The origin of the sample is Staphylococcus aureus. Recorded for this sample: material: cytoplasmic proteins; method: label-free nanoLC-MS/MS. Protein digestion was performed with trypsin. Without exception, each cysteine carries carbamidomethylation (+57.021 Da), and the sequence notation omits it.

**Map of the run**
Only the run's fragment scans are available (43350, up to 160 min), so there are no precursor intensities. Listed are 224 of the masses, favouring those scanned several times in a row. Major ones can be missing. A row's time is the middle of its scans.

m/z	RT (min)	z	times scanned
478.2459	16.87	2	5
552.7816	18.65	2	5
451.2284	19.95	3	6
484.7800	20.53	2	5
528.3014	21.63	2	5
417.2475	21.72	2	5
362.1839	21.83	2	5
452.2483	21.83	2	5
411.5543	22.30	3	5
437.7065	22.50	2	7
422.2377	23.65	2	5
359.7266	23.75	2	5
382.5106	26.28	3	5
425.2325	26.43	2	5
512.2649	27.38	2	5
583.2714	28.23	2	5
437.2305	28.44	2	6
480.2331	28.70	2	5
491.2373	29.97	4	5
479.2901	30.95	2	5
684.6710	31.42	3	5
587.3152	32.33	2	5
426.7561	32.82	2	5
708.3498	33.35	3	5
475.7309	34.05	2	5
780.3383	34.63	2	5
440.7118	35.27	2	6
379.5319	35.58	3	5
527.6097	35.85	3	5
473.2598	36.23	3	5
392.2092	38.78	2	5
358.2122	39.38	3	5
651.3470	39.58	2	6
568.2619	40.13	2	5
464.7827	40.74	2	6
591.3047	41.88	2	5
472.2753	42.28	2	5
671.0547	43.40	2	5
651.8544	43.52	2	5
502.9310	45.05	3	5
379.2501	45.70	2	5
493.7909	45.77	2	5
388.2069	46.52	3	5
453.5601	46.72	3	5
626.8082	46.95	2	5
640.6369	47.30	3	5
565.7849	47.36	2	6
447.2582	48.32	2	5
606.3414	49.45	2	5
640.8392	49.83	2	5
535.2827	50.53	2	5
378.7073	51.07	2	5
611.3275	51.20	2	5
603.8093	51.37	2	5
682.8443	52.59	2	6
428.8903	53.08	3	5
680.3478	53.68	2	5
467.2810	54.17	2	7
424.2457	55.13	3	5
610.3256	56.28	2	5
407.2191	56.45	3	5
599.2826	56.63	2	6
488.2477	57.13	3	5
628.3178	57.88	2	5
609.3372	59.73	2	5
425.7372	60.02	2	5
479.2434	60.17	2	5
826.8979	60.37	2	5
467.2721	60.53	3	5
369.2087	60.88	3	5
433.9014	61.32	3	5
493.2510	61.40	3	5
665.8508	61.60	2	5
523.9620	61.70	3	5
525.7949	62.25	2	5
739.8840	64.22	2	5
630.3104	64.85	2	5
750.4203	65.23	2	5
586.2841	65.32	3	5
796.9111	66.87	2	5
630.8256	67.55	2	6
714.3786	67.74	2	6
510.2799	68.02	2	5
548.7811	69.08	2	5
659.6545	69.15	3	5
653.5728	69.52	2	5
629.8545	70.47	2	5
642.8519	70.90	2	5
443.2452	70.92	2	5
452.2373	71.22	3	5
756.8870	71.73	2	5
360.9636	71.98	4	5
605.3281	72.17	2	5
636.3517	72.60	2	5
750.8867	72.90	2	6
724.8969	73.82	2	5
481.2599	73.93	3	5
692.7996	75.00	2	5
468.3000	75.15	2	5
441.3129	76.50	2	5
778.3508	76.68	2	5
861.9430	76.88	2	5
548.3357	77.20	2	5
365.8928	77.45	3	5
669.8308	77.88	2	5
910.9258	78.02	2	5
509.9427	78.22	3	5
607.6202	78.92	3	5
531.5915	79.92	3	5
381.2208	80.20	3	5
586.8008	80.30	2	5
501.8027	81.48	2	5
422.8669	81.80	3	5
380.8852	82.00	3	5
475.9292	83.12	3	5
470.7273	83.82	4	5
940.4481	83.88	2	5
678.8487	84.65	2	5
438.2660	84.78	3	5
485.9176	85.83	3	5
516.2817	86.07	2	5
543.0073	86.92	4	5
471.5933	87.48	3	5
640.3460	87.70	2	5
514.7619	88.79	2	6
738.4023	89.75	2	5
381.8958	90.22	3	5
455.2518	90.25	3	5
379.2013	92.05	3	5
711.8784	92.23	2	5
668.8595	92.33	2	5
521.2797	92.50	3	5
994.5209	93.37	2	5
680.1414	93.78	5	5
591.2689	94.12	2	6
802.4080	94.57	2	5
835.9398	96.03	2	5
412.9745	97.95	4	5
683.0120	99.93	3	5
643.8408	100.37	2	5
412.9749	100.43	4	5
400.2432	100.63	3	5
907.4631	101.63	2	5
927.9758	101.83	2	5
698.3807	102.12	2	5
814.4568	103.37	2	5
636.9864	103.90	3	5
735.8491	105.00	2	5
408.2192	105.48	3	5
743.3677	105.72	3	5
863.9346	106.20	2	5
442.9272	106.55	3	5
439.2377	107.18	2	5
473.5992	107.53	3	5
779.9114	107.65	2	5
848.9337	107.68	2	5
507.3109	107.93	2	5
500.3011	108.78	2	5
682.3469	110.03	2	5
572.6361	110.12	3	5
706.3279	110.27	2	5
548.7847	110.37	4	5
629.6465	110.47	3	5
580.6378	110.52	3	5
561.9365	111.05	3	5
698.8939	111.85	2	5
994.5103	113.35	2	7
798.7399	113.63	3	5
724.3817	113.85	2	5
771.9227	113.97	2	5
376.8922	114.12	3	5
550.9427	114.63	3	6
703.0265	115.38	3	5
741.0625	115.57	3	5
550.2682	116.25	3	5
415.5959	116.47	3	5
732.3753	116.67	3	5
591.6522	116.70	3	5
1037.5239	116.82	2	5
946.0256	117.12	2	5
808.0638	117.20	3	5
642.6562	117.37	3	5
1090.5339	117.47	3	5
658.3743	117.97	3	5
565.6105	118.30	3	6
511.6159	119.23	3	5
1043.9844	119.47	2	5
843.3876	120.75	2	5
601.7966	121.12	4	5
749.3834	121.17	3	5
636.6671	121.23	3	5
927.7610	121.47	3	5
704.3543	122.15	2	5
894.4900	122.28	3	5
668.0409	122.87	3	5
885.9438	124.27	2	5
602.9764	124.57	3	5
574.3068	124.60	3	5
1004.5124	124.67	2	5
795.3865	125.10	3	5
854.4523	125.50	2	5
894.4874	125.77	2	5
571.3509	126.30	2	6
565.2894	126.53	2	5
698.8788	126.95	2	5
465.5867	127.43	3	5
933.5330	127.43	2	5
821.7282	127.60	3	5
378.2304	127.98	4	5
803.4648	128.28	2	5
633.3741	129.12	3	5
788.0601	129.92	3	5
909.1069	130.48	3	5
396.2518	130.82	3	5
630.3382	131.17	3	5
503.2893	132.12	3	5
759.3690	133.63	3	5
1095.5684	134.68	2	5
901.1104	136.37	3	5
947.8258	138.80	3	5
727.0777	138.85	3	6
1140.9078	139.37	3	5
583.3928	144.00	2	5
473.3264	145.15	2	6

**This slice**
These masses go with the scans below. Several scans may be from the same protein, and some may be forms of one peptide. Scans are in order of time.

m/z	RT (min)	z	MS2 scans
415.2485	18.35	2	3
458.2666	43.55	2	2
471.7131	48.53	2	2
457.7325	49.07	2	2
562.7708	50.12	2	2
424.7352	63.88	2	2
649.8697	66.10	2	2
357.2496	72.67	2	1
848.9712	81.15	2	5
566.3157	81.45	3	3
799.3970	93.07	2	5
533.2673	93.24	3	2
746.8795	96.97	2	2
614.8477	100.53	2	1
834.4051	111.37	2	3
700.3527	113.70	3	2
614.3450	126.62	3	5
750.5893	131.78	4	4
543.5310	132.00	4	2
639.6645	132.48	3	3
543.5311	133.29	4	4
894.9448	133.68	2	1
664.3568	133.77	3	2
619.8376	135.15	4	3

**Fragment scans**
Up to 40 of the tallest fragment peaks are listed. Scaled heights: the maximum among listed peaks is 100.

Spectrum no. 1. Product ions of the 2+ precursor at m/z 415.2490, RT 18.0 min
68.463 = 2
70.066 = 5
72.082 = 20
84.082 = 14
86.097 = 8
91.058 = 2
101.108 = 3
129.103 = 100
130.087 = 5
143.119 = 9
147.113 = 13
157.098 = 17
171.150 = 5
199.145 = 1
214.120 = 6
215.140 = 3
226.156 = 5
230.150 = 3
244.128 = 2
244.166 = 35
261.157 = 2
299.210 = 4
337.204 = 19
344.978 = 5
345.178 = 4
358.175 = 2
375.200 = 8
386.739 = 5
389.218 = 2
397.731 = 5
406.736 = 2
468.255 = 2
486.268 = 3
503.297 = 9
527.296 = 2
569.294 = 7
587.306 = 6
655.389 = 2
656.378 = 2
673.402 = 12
Explained peaks: 129.103 is a2; 72.082 is Imm-V; 337.204 is y6^2+; 157.098 is b2; 84.082 is Imm-K-17; 147.113 is y1; 673.402 is y6; 503.297 is y4; 375.200 is y3; 86.097 is Imm-L/I; 214.120 is b3; 130.087 is y1-17; 386.739 is y7^2+; 299.210 is GIK internal; 486.268 is y4-17; 101.108 is Imm-K; 358.175 is y3-17; 656.378 is y6-17; 406.736 is prec-17^2+; 261.157 is y2; 244.128 is y2-17
Possible sequences:
* GVGIKNNK - 99%

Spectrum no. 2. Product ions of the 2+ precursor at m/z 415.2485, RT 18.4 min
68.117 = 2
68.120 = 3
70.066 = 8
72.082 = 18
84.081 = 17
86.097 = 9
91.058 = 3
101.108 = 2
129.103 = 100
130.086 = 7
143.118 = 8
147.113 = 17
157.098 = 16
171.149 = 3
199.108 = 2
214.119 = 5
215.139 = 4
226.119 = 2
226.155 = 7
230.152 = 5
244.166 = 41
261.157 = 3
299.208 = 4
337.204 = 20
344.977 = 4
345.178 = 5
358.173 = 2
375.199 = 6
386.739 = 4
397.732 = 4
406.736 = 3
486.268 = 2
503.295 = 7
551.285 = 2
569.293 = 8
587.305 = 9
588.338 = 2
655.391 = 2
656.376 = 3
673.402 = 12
Same precursor as scan 1 and at about the same time. The peaks in common include scan 1's b3, y1, y2, y3, y4, y6, y6^2+ and y7^2+.
Explained peaks: 129.103 is a2; 337.204 is y6^2+; 72.082 is Imm-V; 84.081 is Imm-K-17; 147.113 is y1; 157.098 is b2; 673.402 is y6; 86.097 is Imm-L/I; 503.295 is y4; 130.086 is y1-17; 375.199 is y3; 214.119 is b3; 299.208 is GIK internal; 386.739 is y7^2+; 656.376 is y6-17; 406.736 is prec-17^2+; 261.157 is y2; 101.108 is Imm-K; 486.268 is y4-17; 358.173 is y3-17
Possible sequences:
* GVGIKNNK - 99%

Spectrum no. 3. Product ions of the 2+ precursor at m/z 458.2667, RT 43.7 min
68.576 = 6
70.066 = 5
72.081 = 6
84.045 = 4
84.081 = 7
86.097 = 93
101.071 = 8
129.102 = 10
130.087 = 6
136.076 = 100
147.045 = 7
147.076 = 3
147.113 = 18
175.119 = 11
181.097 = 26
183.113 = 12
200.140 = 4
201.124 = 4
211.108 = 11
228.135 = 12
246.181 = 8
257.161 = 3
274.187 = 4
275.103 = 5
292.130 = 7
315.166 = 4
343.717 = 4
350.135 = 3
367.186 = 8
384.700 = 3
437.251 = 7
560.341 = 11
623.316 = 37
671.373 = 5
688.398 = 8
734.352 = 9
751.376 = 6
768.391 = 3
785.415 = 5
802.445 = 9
Explained peaks: 86.097 is Imm-L/I; 147.113 is y1; 228.135 is b2; 560.341 is y5; 211.108 is b2-17; 129.102 is y1-18; 802.445 is y7; 688.398 is y6; 246.181 is y2; 101.071 is Imm-Q; 84.081 is Imm-K-17; 130.087 is y1-17; 72.081 is Imm-V; 671.373 is y6-17; 785.415 is y7-17; 84.045 is Imm-Q-17; 200.140 is a2; 315.166 is SNL internal
Possible sequences:
* LNQSNLVK - 99%

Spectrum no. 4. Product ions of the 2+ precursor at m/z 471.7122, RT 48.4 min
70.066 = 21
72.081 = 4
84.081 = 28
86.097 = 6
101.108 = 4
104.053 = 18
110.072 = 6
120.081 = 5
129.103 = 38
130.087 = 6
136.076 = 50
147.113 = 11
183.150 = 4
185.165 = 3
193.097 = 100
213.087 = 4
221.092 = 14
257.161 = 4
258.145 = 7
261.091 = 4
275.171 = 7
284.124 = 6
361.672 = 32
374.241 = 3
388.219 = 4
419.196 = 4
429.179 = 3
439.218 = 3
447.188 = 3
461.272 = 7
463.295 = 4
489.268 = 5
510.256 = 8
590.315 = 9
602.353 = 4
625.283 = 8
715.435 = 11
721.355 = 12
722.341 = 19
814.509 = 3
Explained peaks: 193.097 is a2; 136.076 is Imm-Y; 129.103 is y1-18; 361.672 is y6^2+; 84.081 is Imm-K-17; 70.066 is Imm-P; 722.341 is y6; 221.092 is b2; 147.113 is y1; 510.256 is y4; 625.283 is y5; 258.145 is y2-18; 284.124 is PDA internal; 130.087 is y1-17; 213.087 is PD internal; 101.108 is Imm-K; 447.188 is YPDA internal; 439.218 is y3
Possible sequences:
* GYPDAYEK - 99%

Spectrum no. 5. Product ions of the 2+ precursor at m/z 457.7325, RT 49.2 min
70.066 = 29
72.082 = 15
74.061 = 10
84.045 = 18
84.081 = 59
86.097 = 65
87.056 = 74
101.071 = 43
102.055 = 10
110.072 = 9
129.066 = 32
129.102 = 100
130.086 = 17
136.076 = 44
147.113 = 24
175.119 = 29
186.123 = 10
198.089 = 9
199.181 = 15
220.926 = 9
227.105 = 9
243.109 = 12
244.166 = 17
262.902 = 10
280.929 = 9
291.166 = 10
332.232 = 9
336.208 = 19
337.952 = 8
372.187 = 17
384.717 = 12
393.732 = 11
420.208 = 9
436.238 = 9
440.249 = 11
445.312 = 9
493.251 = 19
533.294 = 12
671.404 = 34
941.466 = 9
Explained peaks: 129.102 is y1-18; 86.097 is Imm-L/I; 84.081 is Imm-K-17; 101.071 is Imm-Q; 147.113 is y1; 84.045 is a1; 130.086 is y1-17; 533.294 is y5; 291.166 is y3; 102.055 is Imm-E; 420.208 is y4
Possible sequences:
* [Gln->pyro-Glu]-QAAQIEGSK - 99%

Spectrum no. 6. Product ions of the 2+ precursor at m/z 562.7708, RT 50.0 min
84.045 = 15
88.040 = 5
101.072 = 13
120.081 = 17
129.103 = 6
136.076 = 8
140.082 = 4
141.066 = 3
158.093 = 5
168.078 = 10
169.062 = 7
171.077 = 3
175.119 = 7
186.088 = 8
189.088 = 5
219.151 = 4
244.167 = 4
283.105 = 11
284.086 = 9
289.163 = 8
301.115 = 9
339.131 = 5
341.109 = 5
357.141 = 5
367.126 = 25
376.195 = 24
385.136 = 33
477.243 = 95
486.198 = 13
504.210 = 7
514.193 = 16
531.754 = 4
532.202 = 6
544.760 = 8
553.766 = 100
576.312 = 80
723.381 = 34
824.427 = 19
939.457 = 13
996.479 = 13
Explained peaks: 553.766 is prec-18^2+; 477.243 is y5; 576.312 is y6; 723.381 is y7; 385.136 is b4-17; 376.195 is y4; 824.427 is y8; 120.081 is Imm-F; 84.045 is Imm-Q-17; 939.457 is y9; 101.072 is a1; 996.479 is y10; 283.105 is b3-18; 168.078 is b2-18; 301.115 is b3; 284.086 is b3-17; 289.163 is y3; 186.088 is b2; 169.062 is b2-17; 175.119 is y1; 532.202 is b5-17; 189.088 is TS internal; 158.093 is a2; 88.040 is Imm-D; 171.077 is TS-18 internal
Possible sequences:
* QGDTFVTSGGR - 99%

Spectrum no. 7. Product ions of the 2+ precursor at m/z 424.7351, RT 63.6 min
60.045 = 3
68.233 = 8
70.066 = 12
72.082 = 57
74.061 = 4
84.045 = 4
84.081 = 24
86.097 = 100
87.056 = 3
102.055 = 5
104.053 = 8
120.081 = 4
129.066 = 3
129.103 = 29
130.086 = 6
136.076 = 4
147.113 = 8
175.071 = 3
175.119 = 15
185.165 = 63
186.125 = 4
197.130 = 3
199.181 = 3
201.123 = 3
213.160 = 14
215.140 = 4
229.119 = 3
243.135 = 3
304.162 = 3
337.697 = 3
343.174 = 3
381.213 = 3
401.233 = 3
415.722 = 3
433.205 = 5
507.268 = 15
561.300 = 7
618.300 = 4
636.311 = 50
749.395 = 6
Explained peaks: 86.097 is Imm-L/I; 185.165 is a2; 72.082 is Imm-V; 636.311 is y5; 507.268 is y4; 175.119 is y1; 213.160 is b2; 749.395 is y6; 102.055 is Imm-E; 215.140 is IE-28 internal; 120.081 is Imm-F; 618.300 is y5-18; 84.045 is Imm-E-18; 343.174 is y3-17; 243.135 is IE internal; 87.056 is Imm-N
Possible sequences:
* VIEFNAR - 99%

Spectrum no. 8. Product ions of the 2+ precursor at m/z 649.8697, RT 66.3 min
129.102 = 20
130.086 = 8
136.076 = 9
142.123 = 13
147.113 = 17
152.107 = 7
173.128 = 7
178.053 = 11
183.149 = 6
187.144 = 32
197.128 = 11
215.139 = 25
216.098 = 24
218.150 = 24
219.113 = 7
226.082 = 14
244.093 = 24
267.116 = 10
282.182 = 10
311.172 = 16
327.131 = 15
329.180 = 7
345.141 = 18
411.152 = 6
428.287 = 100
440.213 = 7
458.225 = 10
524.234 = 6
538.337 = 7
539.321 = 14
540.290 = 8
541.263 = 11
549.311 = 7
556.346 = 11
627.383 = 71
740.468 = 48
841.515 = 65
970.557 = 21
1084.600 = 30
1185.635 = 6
Explained peaks: 428.287 is y4; 627.383 is y6; 841.515 is y8; 740.468 is y7; 187.144 is a2; 1084.600 is y10; 215.139 is b2; 216.098 is TN internal; 244.093 is NE internal; 218.150 is y2; 970.557 is y9; 129.102 is y1-18; 345.141 is TNE internal; 147.113 is y1; 311.172 is b3-18; 327.131 is TNE-18 internal; 226.082 is NE-18 internal; 539.321 is y5-17; 556.346 is y5; 541.263 is b5-18; 197.128 is b2-18; 458.225 is b4; 282.182 is PIA internal; 130.086 is y1-17; 440.213 is b4-18; 329.180 is b3
Possible sequences:
* LTNETIAQPIAK - 99%

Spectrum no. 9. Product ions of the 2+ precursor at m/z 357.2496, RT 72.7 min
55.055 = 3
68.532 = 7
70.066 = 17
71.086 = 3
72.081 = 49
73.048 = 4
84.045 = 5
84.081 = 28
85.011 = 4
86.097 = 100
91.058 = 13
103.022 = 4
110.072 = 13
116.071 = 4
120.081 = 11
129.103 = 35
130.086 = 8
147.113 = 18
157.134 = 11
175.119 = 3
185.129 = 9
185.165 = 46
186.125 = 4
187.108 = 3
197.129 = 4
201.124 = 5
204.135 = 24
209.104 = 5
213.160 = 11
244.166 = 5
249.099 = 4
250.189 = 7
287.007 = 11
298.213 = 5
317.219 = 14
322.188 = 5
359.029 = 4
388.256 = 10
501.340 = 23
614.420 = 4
Explained peaks: 86.097 is Imm-L/I; 72.081 is Imm-V; 185.165 is a2; 129.103 is y1-18; 84.081 is Imm-K-17; 204.135 is y2; 501.340 is y5; 147.113 is y1; 317.219 is y3; 213.160 is b2; 157.134 is LA-28 internal; 388.256 is y4; 185.129 is LA internal; 130.086 is y1-17; 298.213 is ILA internal; 614.420 is y6; 186.125 is y2-18; 187.108 is y2-17
Possible sequences:
* VILAIGK - 99%

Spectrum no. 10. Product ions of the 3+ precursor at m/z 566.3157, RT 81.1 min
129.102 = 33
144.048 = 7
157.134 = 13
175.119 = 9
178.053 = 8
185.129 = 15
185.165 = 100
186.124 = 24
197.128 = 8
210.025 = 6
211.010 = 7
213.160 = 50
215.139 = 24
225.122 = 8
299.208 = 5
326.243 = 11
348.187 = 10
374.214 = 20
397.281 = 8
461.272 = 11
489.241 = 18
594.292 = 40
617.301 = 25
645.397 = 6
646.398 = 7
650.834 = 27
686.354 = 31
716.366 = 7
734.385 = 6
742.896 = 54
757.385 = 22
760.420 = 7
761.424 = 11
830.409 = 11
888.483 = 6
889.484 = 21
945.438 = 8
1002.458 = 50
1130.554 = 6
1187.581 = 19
Compared with scan 9, the neutral mass is about 983.44 Da heavier. Recurring here: that scan's b2. Moved by the same mass: scan 9's y1 to 1130.554 (y10 here), y2 to 1187.581 (y11 here).
Explained peaks: 185.165 is a2; 742.896 is y14^2+; 213.160 is b2; 1002.458 is y9; 594.292 is y11^2+; 686.354 is y13^2+; 650.834 is y12^2+; 617.301 is y5; 186.124 is GK internal; 374.214 is y3; 1187.581 is y11; 489.241 is y4; 185.129 is LA internal; 157.134 is LA-28 internal; 326.243 is b3; 830.409 is y7; 175.119 is y1; 945.438 is y8; 397.281 is b4; 716.366 is y6; 734.385 is y14-17^2+; 1130.554 is y10; 299.208 is IGK internal
Possible sequences:
* VILAIGKGDNVQDAQR - 99%
Probably co-isolated: ELGADAIINSK, charge 2, m/z 565.81; its peaks: 348.187 is y3; 461.272 is y4; 645.397 is y6; 760.420 is y7; 888.483 is y9

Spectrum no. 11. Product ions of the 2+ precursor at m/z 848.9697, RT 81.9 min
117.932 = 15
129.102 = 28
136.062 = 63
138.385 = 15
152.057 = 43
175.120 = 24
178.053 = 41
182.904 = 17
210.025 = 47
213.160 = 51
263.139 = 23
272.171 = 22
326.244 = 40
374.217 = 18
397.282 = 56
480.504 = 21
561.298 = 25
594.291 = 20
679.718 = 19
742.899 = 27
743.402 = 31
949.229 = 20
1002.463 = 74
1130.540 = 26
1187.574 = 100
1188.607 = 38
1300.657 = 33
Same neutral mass as scan 10, at another charge. Recurring here: that scan's b4, y1, y3, y9, y10, y11, y11^2+ and y14^2+.
Explained peaks: 1187.574 is y11; 1002.463 is y9; 397.282 is b4; 213.160 is b2; 326.244 is b3; 1300.657 is y12; 743.402 is y14^2+ M+1; 742.899 is y14^2+; 1130.540 is y10; 175.120 is y1; 594.291 is y11^2+; 374.217 is y3
Possible sequences:
* VILAIGKGDNVQDAQR - 99%

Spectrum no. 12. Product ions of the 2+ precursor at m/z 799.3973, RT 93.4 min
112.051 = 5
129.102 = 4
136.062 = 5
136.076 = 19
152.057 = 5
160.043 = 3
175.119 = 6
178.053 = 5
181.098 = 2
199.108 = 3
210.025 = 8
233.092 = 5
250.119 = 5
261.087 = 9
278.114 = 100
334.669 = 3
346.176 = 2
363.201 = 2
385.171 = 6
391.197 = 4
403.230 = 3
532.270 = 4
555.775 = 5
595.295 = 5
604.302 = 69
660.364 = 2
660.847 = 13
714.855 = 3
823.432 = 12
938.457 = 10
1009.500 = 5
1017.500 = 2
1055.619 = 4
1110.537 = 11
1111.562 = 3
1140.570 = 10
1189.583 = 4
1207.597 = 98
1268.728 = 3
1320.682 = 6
Explained peaks: 278.114 is b2; 1207.597 is y10; 604.302 is y10^2+; 136.076 is Imm-Y; 660.847 is y11^2+; 823.432 is y6; 1110.537 is y9; 938.457 is y7; 261.087 is b2-17; 175.119 is y1; 385.171 is PTAD internal; 1320.682 is y11; 555.775 is y9^2+; 1009.500 is y8; 595.295 is y10-18^2+; 250.119 is a2; 391.197 is b3; 532.270 is y4; 1189.583 is y10-18; 403.230 is y3; 199.108 is PT internal; 181.098 is PT-18 internal; 363.201 is a3; 660.364 is y5
Possible sequences:
* YNIPTADYKEVER - 99%

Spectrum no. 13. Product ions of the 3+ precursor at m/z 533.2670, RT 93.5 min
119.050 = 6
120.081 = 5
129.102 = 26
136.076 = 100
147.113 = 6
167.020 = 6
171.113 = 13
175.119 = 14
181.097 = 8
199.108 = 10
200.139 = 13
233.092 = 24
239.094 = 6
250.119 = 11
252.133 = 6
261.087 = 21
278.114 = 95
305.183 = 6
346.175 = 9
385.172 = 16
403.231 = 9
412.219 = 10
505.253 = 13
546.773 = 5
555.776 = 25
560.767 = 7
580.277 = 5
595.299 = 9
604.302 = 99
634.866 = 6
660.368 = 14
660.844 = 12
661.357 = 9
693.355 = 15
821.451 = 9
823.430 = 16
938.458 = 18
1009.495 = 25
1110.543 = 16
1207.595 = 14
Same neutral mass as scan 12, in a different charge state and at about the same time. Shared peaks include scan 12's y6, y7, y8, y9, y9^2+, y10, y10^2+ and y11^2+.
Explained peaks: 136.076 is Imm-Y; 604.302 is y10^2+; 278.114 is b2; 555.776 is y9^2+; 1009.495 is y8; 261.087 is b2-17; 938.458 is y7; 823.430 is y6; 1110.543 is y9; 385.172 is PTAD internal; 175.119 is y1; 1207.595 is y10; 660.368 is y5; 505.253 is y8^2+; 171.113 is PT-28 internal; 660.844 is y11^2+; 250.119 is a2; 412.219 is y6^2+; 199.108 is PT internal; 403.231 is y3; 595.299 is y10-18^2+; 181.097 is PT-18 internal; 546.773 is y9-18^2+
Possible sequences:
* YNIPTADYKEVER - 99%

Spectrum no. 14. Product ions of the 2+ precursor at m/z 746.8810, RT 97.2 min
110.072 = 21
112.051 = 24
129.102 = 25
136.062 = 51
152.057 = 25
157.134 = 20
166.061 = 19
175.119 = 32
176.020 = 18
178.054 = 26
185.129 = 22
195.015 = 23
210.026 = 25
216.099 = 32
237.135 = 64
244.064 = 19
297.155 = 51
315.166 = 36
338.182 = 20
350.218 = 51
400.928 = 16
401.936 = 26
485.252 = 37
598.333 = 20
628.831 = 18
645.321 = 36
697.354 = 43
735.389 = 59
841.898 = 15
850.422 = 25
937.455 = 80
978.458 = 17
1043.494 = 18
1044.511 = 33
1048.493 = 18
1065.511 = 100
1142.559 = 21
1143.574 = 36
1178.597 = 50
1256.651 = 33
Explained peaks: 1065.511 is y8; 937.455 is y7; 735.389 is y5; 297.155 is b3-18; 1178.597 is y9; 697.354 is y11^2+; 485.252 is y3; 645.321 is y10-17^2+; 315.166 is b3; 175.119 is y1; 216.099 is SQ internal; 850.422 is y6; 110.072 is Imm-H; 598.333 is y4; 338.182 is y2; 1048.493 is y8-17
Possible sequences:
* VSQIQSDHLFYR - 99%

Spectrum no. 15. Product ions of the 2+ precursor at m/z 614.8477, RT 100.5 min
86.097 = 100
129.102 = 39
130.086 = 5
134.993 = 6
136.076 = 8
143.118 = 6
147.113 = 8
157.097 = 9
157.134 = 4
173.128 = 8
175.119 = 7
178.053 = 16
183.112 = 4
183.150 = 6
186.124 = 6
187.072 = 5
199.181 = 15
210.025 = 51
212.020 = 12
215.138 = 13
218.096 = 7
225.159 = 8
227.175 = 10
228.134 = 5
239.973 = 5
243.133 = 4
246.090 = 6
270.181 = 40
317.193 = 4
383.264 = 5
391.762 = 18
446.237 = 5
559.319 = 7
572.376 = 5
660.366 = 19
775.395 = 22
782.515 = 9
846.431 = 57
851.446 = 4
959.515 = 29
Explained peaks: 86.097 is Imm-L/I; 846.431 is y8; 270.181 is b3; 129.102 is a2; 959.515 is y9; 775.395 is y7; 660.366 is y6; 199.181 is II-28 internal; 215.138 is TI internal; 227.175 is II internal; 157.097 is b2; 175.119 is y1; 559.319 is y5; 383.264 is b4; 446.237 is y4; 187.072 is AD internal; 317.193 is y3; 243.133 is IE internal
Possible sequences:
* GVIIADTIEAAR - 99%

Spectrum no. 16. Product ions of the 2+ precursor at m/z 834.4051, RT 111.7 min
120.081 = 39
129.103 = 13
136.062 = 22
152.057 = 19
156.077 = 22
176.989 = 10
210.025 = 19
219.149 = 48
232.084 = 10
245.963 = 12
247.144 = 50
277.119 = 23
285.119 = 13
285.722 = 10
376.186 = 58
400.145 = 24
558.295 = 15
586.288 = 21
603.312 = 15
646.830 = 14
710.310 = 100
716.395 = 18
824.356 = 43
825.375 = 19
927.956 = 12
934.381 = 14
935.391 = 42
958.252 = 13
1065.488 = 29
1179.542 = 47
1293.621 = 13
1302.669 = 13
Explained peaks: 710.310 is y6; 376.186 is b3; 247.144 is b2; 219.149 is a2; 1179.542 is y10; 824.356 is y7; 935.391 is y8-17; 120.081 is Imm-F; 1065.488 is y9; 400.145 is y3; 277.119 is FE internal; 156.077 is y1; 586.288 is b5-17; 716.395 is b6; 603.312 is b5; 285.119 is y2
Possible sequences:
* VFELNIQNPNVDEH - 99%

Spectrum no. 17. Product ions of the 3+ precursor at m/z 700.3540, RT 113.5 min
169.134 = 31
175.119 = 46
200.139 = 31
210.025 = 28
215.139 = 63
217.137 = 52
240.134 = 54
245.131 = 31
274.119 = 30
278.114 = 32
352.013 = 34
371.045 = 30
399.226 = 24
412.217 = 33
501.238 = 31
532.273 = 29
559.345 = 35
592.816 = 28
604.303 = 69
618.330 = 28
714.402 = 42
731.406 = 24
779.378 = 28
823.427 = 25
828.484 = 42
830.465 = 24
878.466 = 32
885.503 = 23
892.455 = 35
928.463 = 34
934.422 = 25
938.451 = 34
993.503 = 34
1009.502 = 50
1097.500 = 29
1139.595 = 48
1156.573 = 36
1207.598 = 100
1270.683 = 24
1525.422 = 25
Relative to scan 12, the neutral mass is about 501.26 Da heavier. The peaks in common include scan 12's y1, y4, y6, y7, y8, y10 and y10^2+. Moved by the same mass: that scan's b2 to 779.378 (b6 here), b3 to 892.455 (b7 here).
Explained peaks: 1207.598 is y10; 604.303 is y10^2+; 217.137 is a2; 1009.502 is y8; 175.119 is y1; 892.455 is b7; 938.451 is y7; 993.503 is y16^2+; 412.217 is y6^2+; 245.131 is b2; 532.273 is y4; 779.378 is b6; 823.427 is y6
Possible sequences:
* IMEKYNIPTADYKEVER - 99%

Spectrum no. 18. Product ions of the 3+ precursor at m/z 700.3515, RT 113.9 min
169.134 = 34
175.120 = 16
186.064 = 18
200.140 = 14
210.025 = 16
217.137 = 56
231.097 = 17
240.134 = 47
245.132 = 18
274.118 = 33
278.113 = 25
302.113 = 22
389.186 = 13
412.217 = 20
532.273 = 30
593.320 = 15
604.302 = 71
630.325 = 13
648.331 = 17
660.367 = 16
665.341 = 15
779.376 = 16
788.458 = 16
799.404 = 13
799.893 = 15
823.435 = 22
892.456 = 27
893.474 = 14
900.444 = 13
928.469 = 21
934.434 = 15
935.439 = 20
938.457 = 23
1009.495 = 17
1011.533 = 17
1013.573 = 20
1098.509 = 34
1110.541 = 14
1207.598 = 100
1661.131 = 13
Same precursor as scan 17 and at about the same time. The peaks in common include scan 17's y1, y4, y6, y6^2+, y7, y8, y10 and y10^2+.
Explained peaks: 1207.598 is y10; 604.302 is y10^2+; 217.137 is a2; 532.273 is y4; 892.456 is b7; 278.113 is YN internal; 938.457 is y7; 823.435 is y6; 412.217 is y6^2+; 245.132 is b2; 1009.495 is y8; 175.120 is y1; 660.367 is y5; 779.376 is b6; 665.341 is b5; 1110.541 is y9; 389.186 is MEK internal; 799.404 is y13^2+
Possible sequences:
* IMEKYNIPTADYKEVER - 99%

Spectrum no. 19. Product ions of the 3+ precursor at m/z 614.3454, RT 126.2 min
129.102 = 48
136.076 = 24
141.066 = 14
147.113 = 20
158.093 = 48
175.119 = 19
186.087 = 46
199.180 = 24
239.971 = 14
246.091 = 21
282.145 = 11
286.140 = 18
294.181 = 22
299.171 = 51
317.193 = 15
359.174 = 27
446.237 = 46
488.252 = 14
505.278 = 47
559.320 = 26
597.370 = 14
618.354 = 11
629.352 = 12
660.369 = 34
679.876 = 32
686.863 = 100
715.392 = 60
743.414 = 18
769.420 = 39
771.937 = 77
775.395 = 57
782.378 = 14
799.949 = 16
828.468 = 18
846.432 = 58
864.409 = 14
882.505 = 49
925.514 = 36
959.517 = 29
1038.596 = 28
Relative to scan 15, the neutral mass is about 612.33 Da heavier. Shared peaks include that scan's y1, y3, y4, y5, y6, y7, y8 and y9. Moved by the same mass: that scan's b2 to 769.420 (b9 here), b3 to 882.505 (b10 here).
Explained peaks: 846.432 is y8; 775.395 is y7; 882.505 is b10; 158.093 is y1-17; 446.237 is y4; 769.420 is b9; 660.369 is y6; 959.517 is y9; 559.320 is y5; 175.119 is y1; 286.140 is b3; 317.193 is y3
Possible sequences:
* DGLAAGKGVIIADTIEAAR - 99%

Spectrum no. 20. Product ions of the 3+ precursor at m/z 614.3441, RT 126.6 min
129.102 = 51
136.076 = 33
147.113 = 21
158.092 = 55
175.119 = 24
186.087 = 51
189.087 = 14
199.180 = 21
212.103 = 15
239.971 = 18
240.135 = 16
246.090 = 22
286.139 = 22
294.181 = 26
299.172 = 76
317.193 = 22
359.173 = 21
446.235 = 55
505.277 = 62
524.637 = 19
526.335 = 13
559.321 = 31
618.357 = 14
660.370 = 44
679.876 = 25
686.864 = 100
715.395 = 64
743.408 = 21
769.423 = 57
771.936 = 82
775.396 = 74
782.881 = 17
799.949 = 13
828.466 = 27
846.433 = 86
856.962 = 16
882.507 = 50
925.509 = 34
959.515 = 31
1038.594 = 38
The same precursor as scan 19 and at about the same time. The peaks in common include scan 19's y1, y3, y4, y5, y6, y7, y8 and y9.
Explained peaks: 846.433 is y8; 775.396 is y7; 769.423 is b9; 446.235 is y4; 158.092 is y1-17; 882.507 is b10; 660.370 is y6; 559.321 is y5; 959.515 is y9; 175.119 is y1; 317.193 is y3; 286.139 is b3
Possible sequences:
* DGLAAGKGVIIADTIEAAR - 99%

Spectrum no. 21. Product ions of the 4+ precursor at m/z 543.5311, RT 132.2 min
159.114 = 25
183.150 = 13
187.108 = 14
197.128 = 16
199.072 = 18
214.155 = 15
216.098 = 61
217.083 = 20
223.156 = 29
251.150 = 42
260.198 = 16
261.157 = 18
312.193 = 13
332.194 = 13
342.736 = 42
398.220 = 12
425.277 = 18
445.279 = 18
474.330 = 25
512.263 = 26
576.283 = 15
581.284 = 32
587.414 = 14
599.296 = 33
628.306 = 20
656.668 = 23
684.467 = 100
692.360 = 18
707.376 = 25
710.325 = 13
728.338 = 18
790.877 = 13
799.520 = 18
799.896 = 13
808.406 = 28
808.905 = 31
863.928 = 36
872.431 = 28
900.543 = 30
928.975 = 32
Explained peaks: 863.928 is b14^2+; 928.975 is y15^2+; 808.905 is y13^2+ M+1; 808.406 is y13^2+; 872.431 is y14^2+; 159.114 is a2; 707.376 is y11^2+; 261.157 is y2; 445.279 is y4; 576.283 is b14^3+; 187.108 is b2; 332.194 is y3; 799.896 is y13-17^2+; 398.220 is HLF internal
Possible sequences:
* VSQIQSDHLFYRHDIANK - 90%

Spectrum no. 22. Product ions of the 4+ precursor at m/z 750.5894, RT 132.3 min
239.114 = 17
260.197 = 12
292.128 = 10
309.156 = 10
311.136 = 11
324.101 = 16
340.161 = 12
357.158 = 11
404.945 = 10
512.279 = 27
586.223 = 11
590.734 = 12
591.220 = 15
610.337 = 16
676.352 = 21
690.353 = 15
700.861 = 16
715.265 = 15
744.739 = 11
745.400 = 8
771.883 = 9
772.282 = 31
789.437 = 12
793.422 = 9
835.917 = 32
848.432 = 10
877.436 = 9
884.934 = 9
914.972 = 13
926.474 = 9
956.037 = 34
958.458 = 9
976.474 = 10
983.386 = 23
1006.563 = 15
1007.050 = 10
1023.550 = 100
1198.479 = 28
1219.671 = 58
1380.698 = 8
Explained peaks: 1023.550 is y9; 1219.671 is y11; 835.917 is y15^2+; 1198.479 is b12; 512.279 is y9^2+; 983.386 is b9; 676.352 is y6; 324.101 is YC internal; 610.337 is y11^2+; 690.353 is y12^2+; 715.265 is b6; 590.734 is b12-18^2+; 789.437 is y7; 260.197 is y2; 357.158 is CPV internal; 586.223 is b5; 292.128 is GAY internal; 771.883 is y13^2+; 958.458 is y18^2+
Possible sequences:
* AFDHDEGPNTGGMGAYCPVPHISDDVLK - 99%

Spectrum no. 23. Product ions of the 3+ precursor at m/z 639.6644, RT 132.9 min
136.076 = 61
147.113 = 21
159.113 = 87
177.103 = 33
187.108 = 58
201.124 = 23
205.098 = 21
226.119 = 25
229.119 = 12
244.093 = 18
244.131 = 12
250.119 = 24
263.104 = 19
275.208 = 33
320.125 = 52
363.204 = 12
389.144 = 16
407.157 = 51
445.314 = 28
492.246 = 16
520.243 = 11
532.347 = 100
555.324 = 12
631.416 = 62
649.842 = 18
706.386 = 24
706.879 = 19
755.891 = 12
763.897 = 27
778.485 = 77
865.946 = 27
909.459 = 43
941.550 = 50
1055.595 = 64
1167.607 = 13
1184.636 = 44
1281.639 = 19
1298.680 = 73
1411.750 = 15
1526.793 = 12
Explained peaks: 532.347 is y5; 159.113 is a2; 778.485 is y7; 1298.680 is y11; 1055.595 is y9; 631.416 is y6; 136.076 is Imm-Y; 187.108 is b2; 320.125 is GFD internal; 407.157 is ENY internal; 941.550 is y8; 1184.636 is y10; 909.459 is y16^2+; 177.103 is GF-28 internal; 275.208 is y2; 445.314 is y4; 865.946 is y15^2+; 763.897 is y13^2+; 226.119 is b3-18; 706.386 is y12^2+; 201.124 is DL-28 internal; 205.098 is GF internal; 147.113 is y1; 263.104 is FD internal; 1281.639 is y11-17; 244.093 is NE internal; 649.842 is y11^2+; 389.144 is ENY-18 internal; 1411.750 is y12; 1167.607 is y10-17; 1526.793 is y13; 229.119 is DL internal; 244.131 is b3
Possible sequences:
* VSGFDLNENYFVSGLKK - 99%

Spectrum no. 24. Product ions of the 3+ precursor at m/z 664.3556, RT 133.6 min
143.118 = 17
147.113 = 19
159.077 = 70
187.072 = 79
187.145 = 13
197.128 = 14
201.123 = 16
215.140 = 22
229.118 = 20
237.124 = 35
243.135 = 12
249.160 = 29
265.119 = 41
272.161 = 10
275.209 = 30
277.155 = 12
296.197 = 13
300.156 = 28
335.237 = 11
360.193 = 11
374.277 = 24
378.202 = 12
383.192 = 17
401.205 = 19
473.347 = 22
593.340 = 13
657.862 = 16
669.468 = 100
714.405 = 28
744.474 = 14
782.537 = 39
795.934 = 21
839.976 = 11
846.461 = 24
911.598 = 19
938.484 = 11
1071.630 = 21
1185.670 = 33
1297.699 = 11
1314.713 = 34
Explained peaks: 669.468 is y6; 187.072 is b2; 159.077 is a2; 265.119 is TY internal; 237.124 is TY-28 internal; 1314.713 is y11; 1185.670 is y10; 275.209 is y2; 249.160 is YI-28 internal; 714.405 is y12^2+; 300.156 is b3; 374.277 is y3; 846.461 is y14^2+; 215.140 is LT internal; 473.347 is y4; 1071.630 is y9; 795.934 is y13^2+; 401.205 is b4; 911.598 is y8; 147.113 is y1; 383.192 is b4-18; 657.862 is y11^2+; 197.128 is PV internal; 187.145 is LT-28 internal; 593.340 is y10^2+; 296.197 is PVV internal; 243.135 is IE internal; 277.155 is YI internal; 378.202 is LTY internal; 335.237 is y6^2+; 1297.699 is y11-17; 360.193 is LTY-18 internal; 272.161 is a3
Possible sequences:
* DALTYIENCELPVVVKK - 99%

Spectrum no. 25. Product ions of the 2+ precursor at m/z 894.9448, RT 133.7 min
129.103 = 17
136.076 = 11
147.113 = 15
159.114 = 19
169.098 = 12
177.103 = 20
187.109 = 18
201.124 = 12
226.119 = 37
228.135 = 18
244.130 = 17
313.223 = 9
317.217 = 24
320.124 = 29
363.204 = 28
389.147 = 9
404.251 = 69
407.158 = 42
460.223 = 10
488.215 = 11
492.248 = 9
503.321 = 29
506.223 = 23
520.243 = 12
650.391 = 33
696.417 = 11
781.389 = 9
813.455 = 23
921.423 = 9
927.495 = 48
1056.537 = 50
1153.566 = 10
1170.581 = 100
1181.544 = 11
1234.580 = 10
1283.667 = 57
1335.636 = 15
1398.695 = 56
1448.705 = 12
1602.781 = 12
Compared with scan 23, this peptide measures about 128.10 Da lighter. The peaks in common include scan 23's b2, b3 and y1. Moved by the same mass: that scan's y4 to 317.217 (y3 here), y5 to 404.251 (y4 here), y6 to 503.321 (y5 here), y7 to 650.391 (y6 here), y8 to 813.455 (y7 here).
Explained peaks: 1170.581 is y10; 404.251 is y4; 1283.667 is y11; 1398.695 is y12; 1056.537 is y9; 927.495 is y8; 407.158 is ENY internal; 226.119 is b3-18; 650.391 is y6; 320.124 is GFD internal; 503.321 is y5; 317.217 is y3; 506.223 is b5; 813.455 is y7; 159.114 is a2; 187.109 is b2; 228.135 is LN internal; 244.130 is b3; 129.103 is y1-18; 147.113 is y1; 169.098 is b2-18; 1602.781 is y14; 488.215 is b5-18; 136.076 is Imm-Y; 1153.566 is y10-17; 389.147 is ENY-18 internal
Possible sequences:
* VSGFDLNENYFVSGLK - 99%

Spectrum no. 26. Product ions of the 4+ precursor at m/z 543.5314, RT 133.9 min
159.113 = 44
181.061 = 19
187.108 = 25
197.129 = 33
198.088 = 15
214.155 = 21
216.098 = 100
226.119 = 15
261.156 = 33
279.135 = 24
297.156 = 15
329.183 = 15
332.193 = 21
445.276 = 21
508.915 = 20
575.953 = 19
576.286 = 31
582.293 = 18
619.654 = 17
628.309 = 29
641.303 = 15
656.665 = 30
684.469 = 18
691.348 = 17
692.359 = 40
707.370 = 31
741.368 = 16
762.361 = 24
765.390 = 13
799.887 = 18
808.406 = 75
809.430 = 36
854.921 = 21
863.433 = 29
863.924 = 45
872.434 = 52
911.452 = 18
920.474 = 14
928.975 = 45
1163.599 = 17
The same precursor as scan 21, but 2 min later. Recurring here: scan 21's b14^3+, y2, y3, y4, y11^2+, y13^2+, y14^2+ and y15^2+.
Explained peaks: 216.098 is SQ internal; 808.406 is y13^2+; 872.434 is y14^2+; 863.924 is b14^2+; 928.975 is y15^2+; 159.113 is a2; 261.156 is y2; 707.370 is y11^2+; 576.286 is b14^3+; 863.433 is y14-18^2+; 187.108 is b2; 332.193 is y3; 445.276 is y4; 854.921 is b14-18^2+; 911.452 is b15-18^2+; 799.887 is y13-17^2+; 582.293 is y9^2+; 1163.599 is y9; 691.348 is y17^3+; 619.654 is y15^3+; 297.156 is b3-18; 329.183 is SQI internal; 198.088 is SQ-18 internal; 920.474 is b15^2+
Possible sequences:
* VSQIQSDHLFYRHDIANK - 99%

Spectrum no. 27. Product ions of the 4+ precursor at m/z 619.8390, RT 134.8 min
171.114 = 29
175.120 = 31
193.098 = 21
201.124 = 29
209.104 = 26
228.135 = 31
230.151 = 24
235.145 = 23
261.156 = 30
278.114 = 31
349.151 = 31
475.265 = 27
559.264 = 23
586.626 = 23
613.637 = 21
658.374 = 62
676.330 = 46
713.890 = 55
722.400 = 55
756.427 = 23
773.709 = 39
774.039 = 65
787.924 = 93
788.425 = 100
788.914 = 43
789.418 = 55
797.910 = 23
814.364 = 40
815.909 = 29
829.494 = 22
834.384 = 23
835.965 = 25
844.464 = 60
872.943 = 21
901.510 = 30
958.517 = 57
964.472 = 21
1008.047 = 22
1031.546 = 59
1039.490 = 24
Explained peaks: 788.425 is y23^3+; 787.924 is y15^2+; 658.374 is y13^2+; 844.464 is y16^2+; 958.517 is y18^2+; 713.890 is y14-17^2+; 789.418 is b8; 722.400 is y14^2+; 676.330 is b7; 349.151 is GGYA internal; 278.114 is GGY internal; 228.135 is b3; 261.156 is y2; 171.114 is b2; 815.909 is b16-17^2+; 829.494 is y8; 1008.047 is y19^2+
Possible sequences:
* LGGYAVDLLMQGETAKGVGIKNNK - 99%

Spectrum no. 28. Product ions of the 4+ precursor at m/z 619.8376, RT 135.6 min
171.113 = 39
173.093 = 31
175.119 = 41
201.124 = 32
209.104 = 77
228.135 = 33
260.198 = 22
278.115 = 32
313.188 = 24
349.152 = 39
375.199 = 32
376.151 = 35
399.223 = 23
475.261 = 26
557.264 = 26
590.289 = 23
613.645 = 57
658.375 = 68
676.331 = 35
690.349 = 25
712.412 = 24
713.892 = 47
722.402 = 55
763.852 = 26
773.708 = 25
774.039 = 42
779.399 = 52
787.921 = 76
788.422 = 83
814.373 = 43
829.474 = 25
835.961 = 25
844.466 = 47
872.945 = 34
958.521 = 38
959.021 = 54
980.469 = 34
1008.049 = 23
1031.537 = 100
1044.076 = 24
Same precursor as scan 27. Shared peaks include scan 27's b7, y13^2+, y14^2+, y15^2+, y16^2+, y18^2+, y19^2+ and y23^3+.
Explained peaks: 788.422 is y23^3+; 787.921 is y15^2+; 658.375 is y13^2+; 722.402 is y14^2+; 959.021 is y18^2+ M+1; 779.399 is y15-17^2+; 844.466 is y16^2+; 713.892 is y14-17^2+; 349.152 is GGYA internal; 171.113 is b2; 958.521 is y18^2+; 676.331 is b7; 228.135 is b3; 278.115 is GGY internal; 375.199 is y3; 173.093 is TA internal; 835.961 is y16-17^2+; 399.223 is AVDL internal; 1008.049 is y19^2+
Possible sequences:
* LGGYAVDLLMQGETAKGVGIKNNK - 99%

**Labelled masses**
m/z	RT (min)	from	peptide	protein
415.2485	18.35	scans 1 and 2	GVGIKNNK	pfkA
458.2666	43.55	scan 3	LNQSNLVK	purD
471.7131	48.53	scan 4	GYPDAYEK	purD
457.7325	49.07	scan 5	[Gln->pyro-Glu]-QAAQIEGSK	purD
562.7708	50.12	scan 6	QGDTFVTSGGR	purD
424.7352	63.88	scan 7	VIEFNAR	purD
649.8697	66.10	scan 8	LTNETIAQPIAK	purD
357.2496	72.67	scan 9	VILAIGK	purD
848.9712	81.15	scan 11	VILAIGKGDNVQDAQR	purD
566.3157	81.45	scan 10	VILAIGKGDNVQDAQR	purD
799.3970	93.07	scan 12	YNIPTADYKEVER	purD
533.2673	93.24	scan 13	YNIPTADYKEVER	purD
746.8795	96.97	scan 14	VSQIQSDHLFYR	purD
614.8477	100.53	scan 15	GVIIADTIEAAR	purD
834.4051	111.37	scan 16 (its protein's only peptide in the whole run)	VFELNIQNPNVDEH	Uncharacterized protein (W8TX31) (rests on one peptide)
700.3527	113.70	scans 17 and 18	IMEKYNIPTADYKEVER	a variant or close relative of purD
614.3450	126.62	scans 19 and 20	DGLAAGKGVIIADTIEAAR	purD
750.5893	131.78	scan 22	AFDHDEGPNTGGMGAYCPVPHISDDVLK	purD
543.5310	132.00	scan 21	VSQIQSDHLFYRHDIANK	purD
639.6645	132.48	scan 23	VSGFDLNENYFVSGLKK	purD
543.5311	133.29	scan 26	VSQIQSDHLFYRHDIANK	purD
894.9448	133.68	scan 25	VSGFDLNENYFVSGLK	purD
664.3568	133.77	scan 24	DALTYIENCELPVVVKK	purD
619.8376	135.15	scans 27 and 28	LGGYAVDLLMQGETAKGVGIKNNK	pfkA

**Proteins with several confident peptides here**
- Scans 1, 2, 27 and 28: 2 peptides of ATP-dependent 6-phosphofructokinase (pfkA, P65694). These scans cover residues 269-292 of its 322 residues.
- Scans 3, 4, 5, 6, 7, 8, 9, 10, 11, 12, 13, 14, 15, 17, 18, 19, 20, 21, 22, 23, 24, 25 and 26: 18 peptides of Phosphoribosylamine--glycine ligase (purD, P65895) or of its close relatives.